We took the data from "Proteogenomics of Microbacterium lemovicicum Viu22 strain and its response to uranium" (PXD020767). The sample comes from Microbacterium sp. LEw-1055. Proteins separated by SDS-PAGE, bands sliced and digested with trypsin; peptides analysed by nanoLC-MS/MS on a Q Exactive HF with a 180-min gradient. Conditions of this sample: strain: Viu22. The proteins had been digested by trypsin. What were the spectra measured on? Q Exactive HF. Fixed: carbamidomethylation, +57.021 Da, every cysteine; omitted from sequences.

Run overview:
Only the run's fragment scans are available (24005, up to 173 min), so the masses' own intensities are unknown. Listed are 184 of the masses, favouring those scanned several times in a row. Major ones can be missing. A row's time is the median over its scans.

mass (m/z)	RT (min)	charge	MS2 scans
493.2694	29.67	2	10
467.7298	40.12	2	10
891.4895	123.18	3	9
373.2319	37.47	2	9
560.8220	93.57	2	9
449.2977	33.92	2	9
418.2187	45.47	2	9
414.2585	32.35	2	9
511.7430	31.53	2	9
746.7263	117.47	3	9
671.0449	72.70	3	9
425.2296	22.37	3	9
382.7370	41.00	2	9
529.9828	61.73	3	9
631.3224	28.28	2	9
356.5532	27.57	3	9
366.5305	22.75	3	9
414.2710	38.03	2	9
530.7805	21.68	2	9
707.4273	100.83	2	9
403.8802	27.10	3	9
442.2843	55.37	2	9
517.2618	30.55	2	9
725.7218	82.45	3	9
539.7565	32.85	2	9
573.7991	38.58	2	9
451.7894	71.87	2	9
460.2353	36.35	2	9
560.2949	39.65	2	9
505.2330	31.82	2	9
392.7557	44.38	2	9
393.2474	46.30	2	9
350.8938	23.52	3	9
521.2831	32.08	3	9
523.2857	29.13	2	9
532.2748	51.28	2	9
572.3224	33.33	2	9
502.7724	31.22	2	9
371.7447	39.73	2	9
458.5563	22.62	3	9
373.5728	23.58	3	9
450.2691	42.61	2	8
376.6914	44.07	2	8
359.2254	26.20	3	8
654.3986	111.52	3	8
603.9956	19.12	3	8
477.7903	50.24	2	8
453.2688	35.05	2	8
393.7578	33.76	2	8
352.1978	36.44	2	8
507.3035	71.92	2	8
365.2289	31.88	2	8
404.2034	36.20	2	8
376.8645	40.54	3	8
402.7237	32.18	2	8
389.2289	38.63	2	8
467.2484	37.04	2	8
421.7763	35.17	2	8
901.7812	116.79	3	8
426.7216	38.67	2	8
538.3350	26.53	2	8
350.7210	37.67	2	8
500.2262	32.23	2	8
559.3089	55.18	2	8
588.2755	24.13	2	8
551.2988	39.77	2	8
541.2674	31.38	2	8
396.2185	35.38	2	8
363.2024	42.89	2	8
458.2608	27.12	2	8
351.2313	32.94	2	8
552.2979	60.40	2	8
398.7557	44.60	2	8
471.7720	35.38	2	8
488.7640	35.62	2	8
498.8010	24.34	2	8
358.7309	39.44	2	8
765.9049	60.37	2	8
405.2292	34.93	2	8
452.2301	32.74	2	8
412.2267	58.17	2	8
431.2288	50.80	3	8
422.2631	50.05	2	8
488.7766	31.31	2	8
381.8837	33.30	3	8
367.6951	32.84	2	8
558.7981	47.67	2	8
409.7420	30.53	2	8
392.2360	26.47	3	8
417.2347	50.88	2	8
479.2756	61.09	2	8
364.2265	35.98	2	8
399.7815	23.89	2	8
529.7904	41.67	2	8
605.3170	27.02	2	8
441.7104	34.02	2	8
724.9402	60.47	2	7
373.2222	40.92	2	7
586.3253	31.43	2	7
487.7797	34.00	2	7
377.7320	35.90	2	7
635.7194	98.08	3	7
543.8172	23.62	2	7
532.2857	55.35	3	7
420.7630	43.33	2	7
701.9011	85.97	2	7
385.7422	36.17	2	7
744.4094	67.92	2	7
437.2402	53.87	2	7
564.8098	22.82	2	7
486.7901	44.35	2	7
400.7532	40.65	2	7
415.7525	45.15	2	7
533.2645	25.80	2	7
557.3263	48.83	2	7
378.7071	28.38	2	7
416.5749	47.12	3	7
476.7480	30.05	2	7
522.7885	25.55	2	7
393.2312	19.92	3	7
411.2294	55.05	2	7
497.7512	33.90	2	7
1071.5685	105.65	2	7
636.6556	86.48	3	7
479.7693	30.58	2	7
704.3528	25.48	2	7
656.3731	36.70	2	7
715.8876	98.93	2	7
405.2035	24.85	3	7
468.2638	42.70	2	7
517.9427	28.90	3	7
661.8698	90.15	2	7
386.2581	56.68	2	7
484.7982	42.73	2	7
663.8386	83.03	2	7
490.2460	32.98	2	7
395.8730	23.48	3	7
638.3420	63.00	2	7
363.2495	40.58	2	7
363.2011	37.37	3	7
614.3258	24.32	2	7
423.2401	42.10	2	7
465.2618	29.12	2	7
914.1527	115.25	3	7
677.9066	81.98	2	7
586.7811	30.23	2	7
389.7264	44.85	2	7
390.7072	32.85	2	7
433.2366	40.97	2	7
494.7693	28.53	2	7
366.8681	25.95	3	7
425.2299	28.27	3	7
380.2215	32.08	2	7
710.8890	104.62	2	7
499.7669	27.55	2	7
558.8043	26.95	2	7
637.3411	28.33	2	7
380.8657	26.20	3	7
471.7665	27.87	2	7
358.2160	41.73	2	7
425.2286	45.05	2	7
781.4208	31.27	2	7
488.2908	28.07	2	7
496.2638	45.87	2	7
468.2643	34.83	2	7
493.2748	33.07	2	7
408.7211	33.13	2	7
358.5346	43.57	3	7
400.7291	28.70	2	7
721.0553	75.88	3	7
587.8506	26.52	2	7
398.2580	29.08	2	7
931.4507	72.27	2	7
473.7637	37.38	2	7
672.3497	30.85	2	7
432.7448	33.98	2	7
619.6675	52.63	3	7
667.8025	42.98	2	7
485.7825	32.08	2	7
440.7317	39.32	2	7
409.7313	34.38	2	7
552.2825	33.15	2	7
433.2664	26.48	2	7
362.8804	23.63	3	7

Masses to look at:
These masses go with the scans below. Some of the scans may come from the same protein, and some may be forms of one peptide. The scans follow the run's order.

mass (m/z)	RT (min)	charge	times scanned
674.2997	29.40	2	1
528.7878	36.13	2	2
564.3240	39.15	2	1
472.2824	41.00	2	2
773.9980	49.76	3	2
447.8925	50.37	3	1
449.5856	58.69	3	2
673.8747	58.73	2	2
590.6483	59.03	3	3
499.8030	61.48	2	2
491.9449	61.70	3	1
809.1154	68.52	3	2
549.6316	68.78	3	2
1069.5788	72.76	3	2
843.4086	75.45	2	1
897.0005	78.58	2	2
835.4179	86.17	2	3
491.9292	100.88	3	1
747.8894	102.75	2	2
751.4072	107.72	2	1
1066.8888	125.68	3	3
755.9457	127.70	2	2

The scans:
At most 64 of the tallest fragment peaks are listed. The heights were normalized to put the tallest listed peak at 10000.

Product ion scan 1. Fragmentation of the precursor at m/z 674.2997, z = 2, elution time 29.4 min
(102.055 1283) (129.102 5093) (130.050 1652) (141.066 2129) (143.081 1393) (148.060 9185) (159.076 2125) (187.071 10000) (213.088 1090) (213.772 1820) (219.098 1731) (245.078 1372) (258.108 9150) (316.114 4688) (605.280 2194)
Top candidate: ADAADEAVKEEAE - 90%
Fragment matches:
- b(2), 187.071
- y(1), 148.060
- b(3), 258.108
- internal ADE, 316.114
- y(5), 605.280
- a(2), 159.076
- y(2), 219.098
- y(1)-H2O, 130.050
- internal AA, 143.081
- internal DE, 245.078
- immonium E, 102.055

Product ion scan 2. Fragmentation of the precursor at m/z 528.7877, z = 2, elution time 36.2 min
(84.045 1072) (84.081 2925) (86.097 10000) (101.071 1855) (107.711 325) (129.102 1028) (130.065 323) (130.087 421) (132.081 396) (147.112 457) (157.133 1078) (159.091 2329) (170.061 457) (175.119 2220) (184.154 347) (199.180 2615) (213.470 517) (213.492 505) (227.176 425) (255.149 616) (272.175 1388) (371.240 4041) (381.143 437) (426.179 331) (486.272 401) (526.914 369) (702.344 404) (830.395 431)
Top candidate: LLQTDDPVR - 99%
Source protein: CCA tRNA nucleotidyltransferase (DC432_04130, A0A2T7WTI8, Microbacterium testaceum)
Fragment matches:
- immonium L/I, 86.097
- y(3), 371.240
- a(2), 199.180
- y(1), 175.119
- immonium Q, 101.071
- immonium Q-NH3, 84.045
- y(7), 830.395
- b(2), 227.176
- y(6), 702.344
- y(4), 486.272

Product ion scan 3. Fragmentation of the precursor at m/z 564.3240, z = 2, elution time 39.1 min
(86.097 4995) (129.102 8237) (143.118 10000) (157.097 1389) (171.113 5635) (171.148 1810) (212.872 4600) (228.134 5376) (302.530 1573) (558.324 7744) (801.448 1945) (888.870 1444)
Top candidate: AVGVGSVPGTGVK - 90%
Fragment matches:
- a(2), 143.118
- y(1)-H2O, 129.102
- y(6), 558.324
- b(2), 171.113
- b(3), 228.134
- y(9), 801.448
- internal VG, 157.097

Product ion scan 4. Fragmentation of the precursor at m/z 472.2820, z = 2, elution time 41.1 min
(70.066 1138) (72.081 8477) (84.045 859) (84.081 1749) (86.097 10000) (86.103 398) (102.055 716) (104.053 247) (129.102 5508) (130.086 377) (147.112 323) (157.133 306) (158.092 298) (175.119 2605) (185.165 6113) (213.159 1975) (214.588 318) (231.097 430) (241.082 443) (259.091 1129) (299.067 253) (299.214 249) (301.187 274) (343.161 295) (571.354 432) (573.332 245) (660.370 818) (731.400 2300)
Top candidate: VLASGLVER - 95%
Source protein: Acetate kinase (ackA, A0A147F8I0, Microbacterium testaceum)
Fragment matches:
- immonium L/I, 86.097
- immonium V, 72.081
- a(2), 185.165
- y(1), 175.119
- y(7), 731.400
- b(2), 213.159
- immonium E-H2O, 84.045
- y(6), 660.370
- immonium E, 102.055
- y(1)-NH3, 158.092
- y(5), 573.332

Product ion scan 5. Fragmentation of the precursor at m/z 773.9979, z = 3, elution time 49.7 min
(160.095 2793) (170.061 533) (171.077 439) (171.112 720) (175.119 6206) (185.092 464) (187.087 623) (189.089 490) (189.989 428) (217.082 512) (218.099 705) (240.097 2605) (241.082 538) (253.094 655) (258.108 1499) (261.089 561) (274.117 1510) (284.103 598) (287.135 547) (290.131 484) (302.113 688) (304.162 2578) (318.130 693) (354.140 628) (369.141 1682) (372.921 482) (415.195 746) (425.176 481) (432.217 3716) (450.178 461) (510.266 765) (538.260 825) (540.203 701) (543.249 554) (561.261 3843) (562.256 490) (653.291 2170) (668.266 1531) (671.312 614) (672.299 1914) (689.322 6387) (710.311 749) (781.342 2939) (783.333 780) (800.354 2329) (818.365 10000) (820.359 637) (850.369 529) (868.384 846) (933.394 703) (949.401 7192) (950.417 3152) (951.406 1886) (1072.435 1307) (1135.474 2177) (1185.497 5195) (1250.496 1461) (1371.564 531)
Top candidate: IGETHDGASTTDWMEQEQER - 99%
Fragment matches:
- y(6), 818.365
- y(7), 949.401
- y(5), 689.322
- y(1), 175.119
- b(12), 1185.497
- y(4), 561.261
- y(3), 432.217
- b(8), 781.342
- internal EQ-H2O, 240.097
- y(2), 304.162
- y(6)-H2O, 800.354
- y(8), 1135.474
- b(6), 653.291
- y(5)-NH3, 672.299
- b(10)-H2O, 951.406
- internal DW-CO, 274.117
- internal EQ, 258.108
- y(9), 1250.496
- b(9), 868.384
- b(5), 538.260
- a(5), 510.266
- b(7), 710.311
- y(3)-NH3, 415.195
- b(2), 171.112
- internal TTD, 318.130
- internal DW, 302.113
- internal HD, 253.094
- internal THD, 354.140
- y(5)-H2O, 671.312
- internal ME, 261.089
- y(4)-H2O, 543.249
- y(2)-NH3, 287.135
- b(13), 1371.564
- b(9)-H2O, 850.369
- internal TD, 217.082
- internal STT, 290.131
- internal GETH, 425.176

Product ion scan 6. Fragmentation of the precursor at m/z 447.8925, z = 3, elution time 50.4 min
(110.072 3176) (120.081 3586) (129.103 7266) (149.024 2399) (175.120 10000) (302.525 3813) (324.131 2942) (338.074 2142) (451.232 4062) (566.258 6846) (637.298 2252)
Top candidate: EGHPAVLADFER selected as M+1 - 90%
Fragment matches:
- y(1), 175.120
- y(4), 566.258
- y(3), 451.232
- immonium F, 120.081
- immonium H, 110.072
- b(3), 324.131
- y(5), 637.298

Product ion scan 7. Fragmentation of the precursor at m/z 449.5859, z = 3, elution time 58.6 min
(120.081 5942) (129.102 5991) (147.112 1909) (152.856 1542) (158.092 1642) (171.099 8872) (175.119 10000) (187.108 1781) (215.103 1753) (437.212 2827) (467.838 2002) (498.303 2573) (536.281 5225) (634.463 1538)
Top candidate: AKAAGVVDVVFDR - 90%
Fragment matches:
- y(1), 175.119
- immonium F, 120.081
- y(4), 536.281
- y(3), 437.212
- b(6), 498.303
- internal VD-CO, 187.108
- internal VD, 215.103
- y(1)-NH3, 158.092

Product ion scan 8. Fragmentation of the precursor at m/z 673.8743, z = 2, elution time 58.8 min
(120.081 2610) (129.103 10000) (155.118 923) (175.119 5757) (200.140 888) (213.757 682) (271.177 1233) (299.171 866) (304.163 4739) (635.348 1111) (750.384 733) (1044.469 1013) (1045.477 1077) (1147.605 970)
Top candidate: AKAAGVVDVVFDR - 90%
Fragment matches:
- y(1), 175.119
- immonium F, 120.081
- b(3), 271.177
- y(5), 635.348
- y(11), 1147.605
- b(2), 200.140
- internal AAGV, 299.171
- y(6), 750.384

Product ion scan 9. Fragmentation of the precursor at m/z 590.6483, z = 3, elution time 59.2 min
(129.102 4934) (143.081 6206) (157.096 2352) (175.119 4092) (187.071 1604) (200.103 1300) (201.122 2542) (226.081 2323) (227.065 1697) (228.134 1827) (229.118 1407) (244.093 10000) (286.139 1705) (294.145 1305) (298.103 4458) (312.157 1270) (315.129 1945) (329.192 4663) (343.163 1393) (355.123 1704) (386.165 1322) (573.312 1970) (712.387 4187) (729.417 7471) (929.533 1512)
Top candidate: AAQDAGVEVTVPFRPGR - 90%
Fragment matches:
- internal DAG, 244.093
- y(6), 729.417
- b(2), 143.081
- y(3), 329.192
- y(6)-NH3, 712.387
- y(1), 175.119
- internal AQD, 315.129
- internal AGV, 228.134
- internal GVE, 286.139
- y(8), 929.533
- internal DAGV, 343.163
- b(4), 386.165

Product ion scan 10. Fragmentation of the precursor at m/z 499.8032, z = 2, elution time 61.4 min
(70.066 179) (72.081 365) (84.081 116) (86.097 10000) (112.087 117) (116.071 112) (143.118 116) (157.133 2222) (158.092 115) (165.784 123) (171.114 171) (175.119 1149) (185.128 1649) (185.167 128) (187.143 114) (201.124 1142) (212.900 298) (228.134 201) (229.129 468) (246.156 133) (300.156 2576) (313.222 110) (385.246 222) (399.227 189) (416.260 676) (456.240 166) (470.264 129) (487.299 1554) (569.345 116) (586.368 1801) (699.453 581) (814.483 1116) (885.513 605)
Top candidate: IADIVAGIAR - 99%
Source protein: Phosphoribosylformylglycinamidine cyclo-ligase (purM, A0A4Y3QKH2, Microbacterium testaceum)
Fragment matches:
- immonium L/I, 86.097
- b(3), 300.156
- a(2), 157.133
- y(6), 586.368
- b(2), 185.128
- y(5), 487.299
- y(1), 175.119
- y(8), 814.483
- y(4), 416.260
- y(9), 885.513
- y(7), 699.453
- y(2)-NH3, 229.129
- immonium V, 72.081
- internal VAG, 228.134
- internal ADIV, 399.227
- internal VA, 171.114
- y(2), 246.156
- immonium R-NH3, 112.087
- y(6)-NH3, 569.345
- internal VA-CO, 143.118
- y(1)-NH3, 158.092

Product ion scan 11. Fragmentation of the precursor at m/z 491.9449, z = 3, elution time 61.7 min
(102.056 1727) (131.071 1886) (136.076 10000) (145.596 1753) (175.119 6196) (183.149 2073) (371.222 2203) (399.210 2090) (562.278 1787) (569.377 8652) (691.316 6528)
Top candidate: RGNAYELTPLALR - 90%
Fragment matches:
- immonium Y, 136.076
- y(5), 569.377
- b(6), 691.316
- y(1), 175.119
- b(4), 399.210
- b(5), 562.278
- immonium E, 102.056

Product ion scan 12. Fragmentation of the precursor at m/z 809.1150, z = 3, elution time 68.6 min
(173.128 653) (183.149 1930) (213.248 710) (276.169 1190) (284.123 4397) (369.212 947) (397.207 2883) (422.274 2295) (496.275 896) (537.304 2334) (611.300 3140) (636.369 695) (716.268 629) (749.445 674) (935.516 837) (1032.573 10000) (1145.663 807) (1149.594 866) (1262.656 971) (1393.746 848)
Top candidate: KVTVVDHADTTLLPGELVDFKK - 90%
Fragment matches:
- y(9), 1032.573
- internal PGE, 284.123
- internal PGELVD, 611.300
- internal LPGE, 397.207
- y(4), 537.304
- y(3), 422.274
- internal FK, 276.169
- b(12)-H2O, 1262.656
- internal PGELV, 496.275
- b(11)-H2O, 1149.594
- b(13), 1393.746
- y(8), 935.516
- y(10), 1145.663
- y(5), 636.369
- y(6), 749.445

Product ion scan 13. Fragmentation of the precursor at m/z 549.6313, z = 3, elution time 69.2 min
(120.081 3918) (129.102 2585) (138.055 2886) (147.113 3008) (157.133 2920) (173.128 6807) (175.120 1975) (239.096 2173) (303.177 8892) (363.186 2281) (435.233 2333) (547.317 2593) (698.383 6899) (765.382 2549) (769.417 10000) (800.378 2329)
Top candidate: VLRAEEAIAM[Oxidation]IASEK - 90%
Fragment matches:
- b(7), 769.417
- b(6), 698.383
- y(1), 147.113
- y(5), 547.317
- y(1)-H2O, 129.102
- y(7), 765.382
- y(3), 363.186

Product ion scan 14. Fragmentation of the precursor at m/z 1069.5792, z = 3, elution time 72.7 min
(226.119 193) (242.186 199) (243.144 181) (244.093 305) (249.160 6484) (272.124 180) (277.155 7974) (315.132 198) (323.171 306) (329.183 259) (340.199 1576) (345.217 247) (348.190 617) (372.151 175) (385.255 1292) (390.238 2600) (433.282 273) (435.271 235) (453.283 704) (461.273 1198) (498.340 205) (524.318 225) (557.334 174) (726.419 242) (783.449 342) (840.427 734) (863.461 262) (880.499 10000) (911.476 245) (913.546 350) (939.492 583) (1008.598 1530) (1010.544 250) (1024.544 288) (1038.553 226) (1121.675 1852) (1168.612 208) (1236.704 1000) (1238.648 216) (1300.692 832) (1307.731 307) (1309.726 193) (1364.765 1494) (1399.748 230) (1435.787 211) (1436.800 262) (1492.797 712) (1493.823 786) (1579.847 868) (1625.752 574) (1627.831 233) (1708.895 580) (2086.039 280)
Top candidate: YIIAPNKLSQGDVVESGAGADIKPGNNLPLR - 99%
Fragment matches:
- y(8), 880.499
- b(2), 277.155
- a(2), 249.160
- b(3), 390.238
- y(10), 1121.675
- internal PNK, 340.199
- y(9), 1008.598
- y(13), 1364.765
- y(3), 385.255
- b(4), 461.273
- y(11), 1236.704
- y(16), 1579.847
- b(12), 1300.692
- y(15), 1492.797
- internal PNKL, 453.283
- y(17), 1708.895
- b(8), 913.546
- y(7), 783.449
- y(12), 1307.731
- internal GAD, 244.093
- b(21), 2086.039
- a(4), 433.282
- y(8)-NH3, 863.461
- y(14) isotope, 1436.800
- internal LSQ, 329.183
- y(6), 726.419
- b(13), 1399.748
- y(14), 1435.787
- y(4), 498.340
- internal KL, 242.186
- internal AGAD, 315.132
- internal NK, 243.144
- internal GDV, 272.124

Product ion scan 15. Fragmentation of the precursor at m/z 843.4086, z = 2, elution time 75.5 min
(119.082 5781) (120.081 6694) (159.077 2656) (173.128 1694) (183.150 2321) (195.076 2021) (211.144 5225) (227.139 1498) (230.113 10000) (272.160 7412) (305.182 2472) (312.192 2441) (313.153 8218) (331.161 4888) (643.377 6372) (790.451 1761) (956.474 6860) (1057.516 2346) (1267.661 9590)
Top candidate: TQTVFM[Oxidation]GDFPLQTGK - 85%; anything else - 15%
Fragment matches:
- b(2), 230.113
- b(3)-H2O, 313.153
- immonium F, 120.081
- y(6), 643.377
- internal PL, 211.144
- b(3), 331.161
- internal TG, 159.077
- y(3), 305.182
- internal PL-CO, 183.150
- y(7), 790.451

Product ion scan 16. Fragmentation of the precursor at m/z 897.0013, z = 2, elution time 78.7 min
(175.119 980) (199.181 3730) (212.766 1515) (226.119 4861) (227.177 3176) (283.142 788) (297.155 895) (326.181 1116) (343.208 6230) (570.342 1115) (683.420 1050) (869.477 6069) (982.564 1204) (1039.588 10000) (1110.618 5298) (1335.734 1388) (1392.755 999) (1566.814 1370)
Top candidate: LLSSGPQAGLGEINLPAR - 99%
Source protein: a variant or close relative of Aspartate ammonia-lyase (aspA, A0A147EXX7, Microbacterium testaceum)
Fragment matches:
- y(10), 1039.588
- y(3), 343.208
- y(8), 869.477
- y(11), 1110.618
- internal PQ, 226.119
- a(2), 199.181
- b(2), 227.177
- y(13), 1335.734
- y(16), 1566.814
- y(9), 982.564
- y(3)-NH3, 326.181
- y(5), 570.342
- y(6), 683.420
- y(14), 1392.755
- y(1), 175.119
- internal PQA, 297.155

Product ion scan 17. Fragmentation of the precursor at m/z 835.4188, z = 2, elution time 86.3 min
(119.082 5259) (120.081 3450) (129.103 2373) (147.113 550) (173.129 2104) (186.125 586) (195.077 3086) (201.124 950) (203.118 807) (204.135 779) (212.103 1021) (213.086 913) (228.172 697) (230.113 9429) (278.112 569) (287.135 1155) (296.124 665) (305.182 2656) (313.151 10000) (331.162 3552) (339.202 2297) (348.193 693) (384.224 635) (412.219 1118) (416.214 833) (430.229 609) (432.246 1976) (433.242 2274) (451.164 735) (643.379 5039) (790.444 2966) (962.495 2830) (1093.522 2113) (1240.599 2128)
Compared with scan 15, the neutral mass is about 15.98 Da lighter. Recurring here: that scan's b(2), b(3), y(3), y(6) and y(7).
Top candidate: TQTVFMGDFPLQTGK - 99%
Fragment matches:
- b(3)-H2O, 313.151
- b(2), 230.113
- y(6), 643.379
- b(3), 331.162
- immonium F, 120.081
- y(7), 790.444
- y(9), 962.495
- y(3), 305.182
- y(1)-H2O, 129.103
- internal PLQ, 339.202
- y(4), 433.242
- y(11), 1240.599
- y(10), 1093.522
- internal TV-CO, 173.129
- internal QTG, 287.135
- b(4)-H2O, 412.219
- b(2)-H2O, 212.103
- internal TV, 201.124
- b(2)-NH3, 213.086
- y(4)-NH3, 416.214
- y(2), 204.135
- internal FMGD, 451.164
- internal TVF, 348.193
- b(4), 430.229
- y(2)-H2O, 186.125
- y(1), 147.113

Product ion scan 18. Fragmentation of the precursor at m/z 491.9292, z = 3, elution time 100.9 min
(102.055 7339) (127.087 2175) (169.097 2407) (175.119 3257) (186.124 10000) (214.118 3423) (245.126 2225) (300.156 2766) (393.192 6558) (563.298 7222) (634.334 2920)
Top candidate: NVADLVVEAGLMSR - 90%
Source protein: Aspartate ammonia-lyase (aspA, A0A147EXX7, Microbacterium testaceum)
Fragment matches:
- a(2), 186.124
- immonium E, 102.055
- y(5), 563.298
- y(3), 393.192
- b(2), 214.118
- y(1), 175.119
- y(6), 634.334
- internal ADL, 300.156
- y(2)-NH3, 245.126

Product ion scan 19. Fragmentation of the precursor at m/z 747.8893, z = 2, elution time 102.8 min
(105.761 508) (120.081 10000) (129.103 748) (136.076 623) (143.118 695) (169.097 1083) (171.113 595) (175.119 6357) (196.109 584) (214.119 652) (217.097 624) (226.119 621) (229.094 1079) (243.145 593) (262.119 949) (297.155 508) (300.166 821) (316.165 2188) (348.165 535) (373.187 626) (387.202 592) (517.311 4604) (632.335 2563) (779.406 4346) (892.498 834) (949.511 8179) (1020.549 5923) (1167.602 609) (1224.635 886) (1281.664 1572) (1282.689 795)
Top candidate: GGVGGFAGLFDASALR - 99%
Source protein: Phosphoribosylformylglycinamidine cyclo-ligase (purM, A0A4Y3QKH2, Microbacterium testaceum)
Fragment matches:
- immonium F, 120.081
- y(9), 949.511
- y(1), 175.119
- y(10), 1020.549
- y(5), 517.311
- y(7), 779.406
- y(6), 632.335
- y(13), 1281.664
- internal GGF, 262.119
- y(12), 1224.635
- y(8), 892.498
- internal GL-CO, 143.118
- b(3), 214.119
- y(11), 1167.602
- internal GL, 171.113
- b(3)-H2O, 196.109

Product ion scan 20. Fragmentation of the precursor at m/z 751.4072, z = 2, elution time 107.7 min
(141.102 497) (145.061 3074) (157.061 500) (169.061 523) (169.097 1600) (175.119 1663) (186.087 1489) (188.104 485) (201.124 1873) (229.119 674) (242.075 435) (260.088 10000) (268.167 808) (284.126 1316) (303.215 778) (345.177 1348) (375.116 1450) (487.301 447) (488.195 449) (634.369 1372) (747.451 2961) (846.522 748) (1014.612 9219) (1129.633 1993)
Top candidate: SGDIDPAVLFQLAR - 85%; SGDLDPAVLFQLAR - 15%
Source protein: Acetate kinase (ackA, A0A147F8I0, Microbacterium testaceum)
Fragment matches for the leading candidate:
- b(3), 260.088
- y(9), 1014.612
- b(2), 145.061
- y(6), 747.451
- y(10), 1129.633
- internal DI-CO, 201.124
- y(1), 175.119
- internal PA, 169.097
- y(5), 634.369
- internal DPA, 284.126
- internal PAV, 268.167
- y(7), 846.522
- internal DI, 229.119
- internal PA-CO, 141.102
- b(5), 488.195
- y(4), 487.301
- b(3)-H2O, 242.075

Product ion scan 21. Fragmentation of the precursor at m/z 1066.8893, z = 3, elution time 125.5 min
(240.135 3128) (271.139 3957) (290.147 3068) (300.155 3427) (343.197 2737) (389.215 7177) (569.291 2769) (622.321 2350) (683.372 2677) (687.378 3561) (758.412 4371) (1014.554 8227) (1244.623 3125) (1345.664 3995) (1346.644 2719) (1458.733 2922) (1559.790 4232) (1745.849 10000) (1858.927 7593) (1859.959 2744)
Top candidate: SEVGTLALDLAGNVIGETLTDDQKAQAVVDR - 90%
Fragment matches:
- y(16), 1745.849
- y(9), 1014.554
- y(17), 1858.927
- y(3), 389.215
- y(7), 758.412
- y(14), 1559.790
- y(12), 1345.664
- internal GNV, 271.139
- y(6), 687.378
- internal ALD, 300.155
- y(11), 1244.623
- y(2), 290.147
- y(13), 1458.733
- b(6)-H2O, 569.291
- internal GTLA, 343.197

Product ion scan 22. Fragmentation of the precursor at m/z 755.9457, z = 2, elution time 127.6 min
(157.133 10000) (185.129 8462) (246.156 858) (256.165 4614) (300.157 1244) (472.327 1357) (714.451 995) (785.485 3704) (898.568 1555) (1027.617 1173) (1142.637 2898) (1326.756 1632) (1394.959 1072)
Top candidate: AIALDELAIEILAR - 99%
Fragment matches:
- a(2), 157.133
- b(2), 185.129
- b(3), 256.165
- y(7), 785.485
- y(10), 1142.637
- y(12), 1326.756
- y(8), 898.568
- y(4), 472.327
- internal ALD, 300.157
- y(9), 1027.617
- y(6), 714.451
- y(2), 246.156

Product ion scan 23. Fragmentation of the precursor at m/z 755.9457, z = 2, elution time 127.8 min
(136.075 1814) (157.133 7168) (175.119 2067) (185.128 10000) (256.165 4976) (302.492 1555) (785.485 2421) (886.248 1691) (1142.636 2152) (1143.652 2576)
Same precursor as scan 22 and at about the same time. Shared peaks include that scan's b(2), b(3), y(7) and y(10).
Top candidate: AIALDELAIEILAR - 90%
Fragment matches:
- b(2), 185.128
- a(2), 157.133
- b(3), 256.165
- y(7), 785.485
- y(10), 1142.636
- y(1), 175.119

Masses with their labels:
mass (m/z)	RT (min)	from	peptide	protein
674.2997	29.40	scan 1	ADAADEAVKEEAE	-
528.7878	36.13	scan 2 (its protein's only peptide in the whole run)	LLQTDDPVR	CCA tRNA nucleotidyltransferase (A0A2T7WTI8) (rests on one peptide)
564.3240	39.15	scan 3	AVGVGSVPGTGVK	-
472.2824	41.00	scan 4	VLASGLVER	ackA
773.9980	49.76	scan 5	IGETHDGASTTDWMEQEQER	-
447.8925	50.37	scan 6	EGHPAVLADFER selected as M+1	-
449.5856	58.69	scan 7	AKAAGVVDVVFDR	-
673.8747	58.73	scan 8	AKAAGVVDVVFDR	-
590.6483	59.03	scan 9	AAQDAGVEVTVPFRPGR	-
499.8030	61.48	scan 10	IADIVAGIAR	purM
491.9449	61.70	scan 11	RGNAYELTPLALR	-
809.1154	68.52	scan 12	KVTVVDHADTTLLPGELVDFKK	-
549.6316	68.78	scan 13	VLRAEEAIAM[Oxidation]IASEK	-
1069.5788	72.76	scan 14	YIIAPNKLSQGDVVESGAGADIKPGNNLPLR	-
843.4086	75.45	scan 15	TQTVFM[Oxidation]GDFPLQTGK	-
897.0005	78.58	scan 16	LLSSGPQAGLGEINLPAR	a variant or close relative of aspA
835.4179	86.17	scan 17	TQTVFMGDFPLQTGK	-
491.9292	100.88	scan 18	NVADLVVEAGLMSR	aspA
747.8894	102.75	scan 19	GGVGGFAGLFDASALR	purM
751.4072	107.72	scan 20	SGDIDPAVLFQLAR	ackA
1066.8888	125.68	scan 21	SEVGTLALDLAGNVIGETLTDDQKAQAVVDR	-
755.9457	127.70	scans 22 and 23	AIALDELAIEILAR	-

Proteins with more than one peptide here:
- Scans 4 and 20: 2 peptides of Acetate kinase (ackA, A0A147F8I0, Microbacterium testaceum). These scans cover residues 26-34 and 255-268 of its 417 residues.
- Scans 10 and 19: 2 peptides of Phosphoribosylformylglycinamidine cyclo-ligase (purM, A0A4Y3QKH2, Microbacterium testaceum). These scans cover residues 41-56 and 122-131 of its 380 residues.
- Scans 16 and 18: 2 peptides of Aspartate ammonia-lyase (aspA, A0A147EXX7, Microbacterium testaceum) or of its close relatives.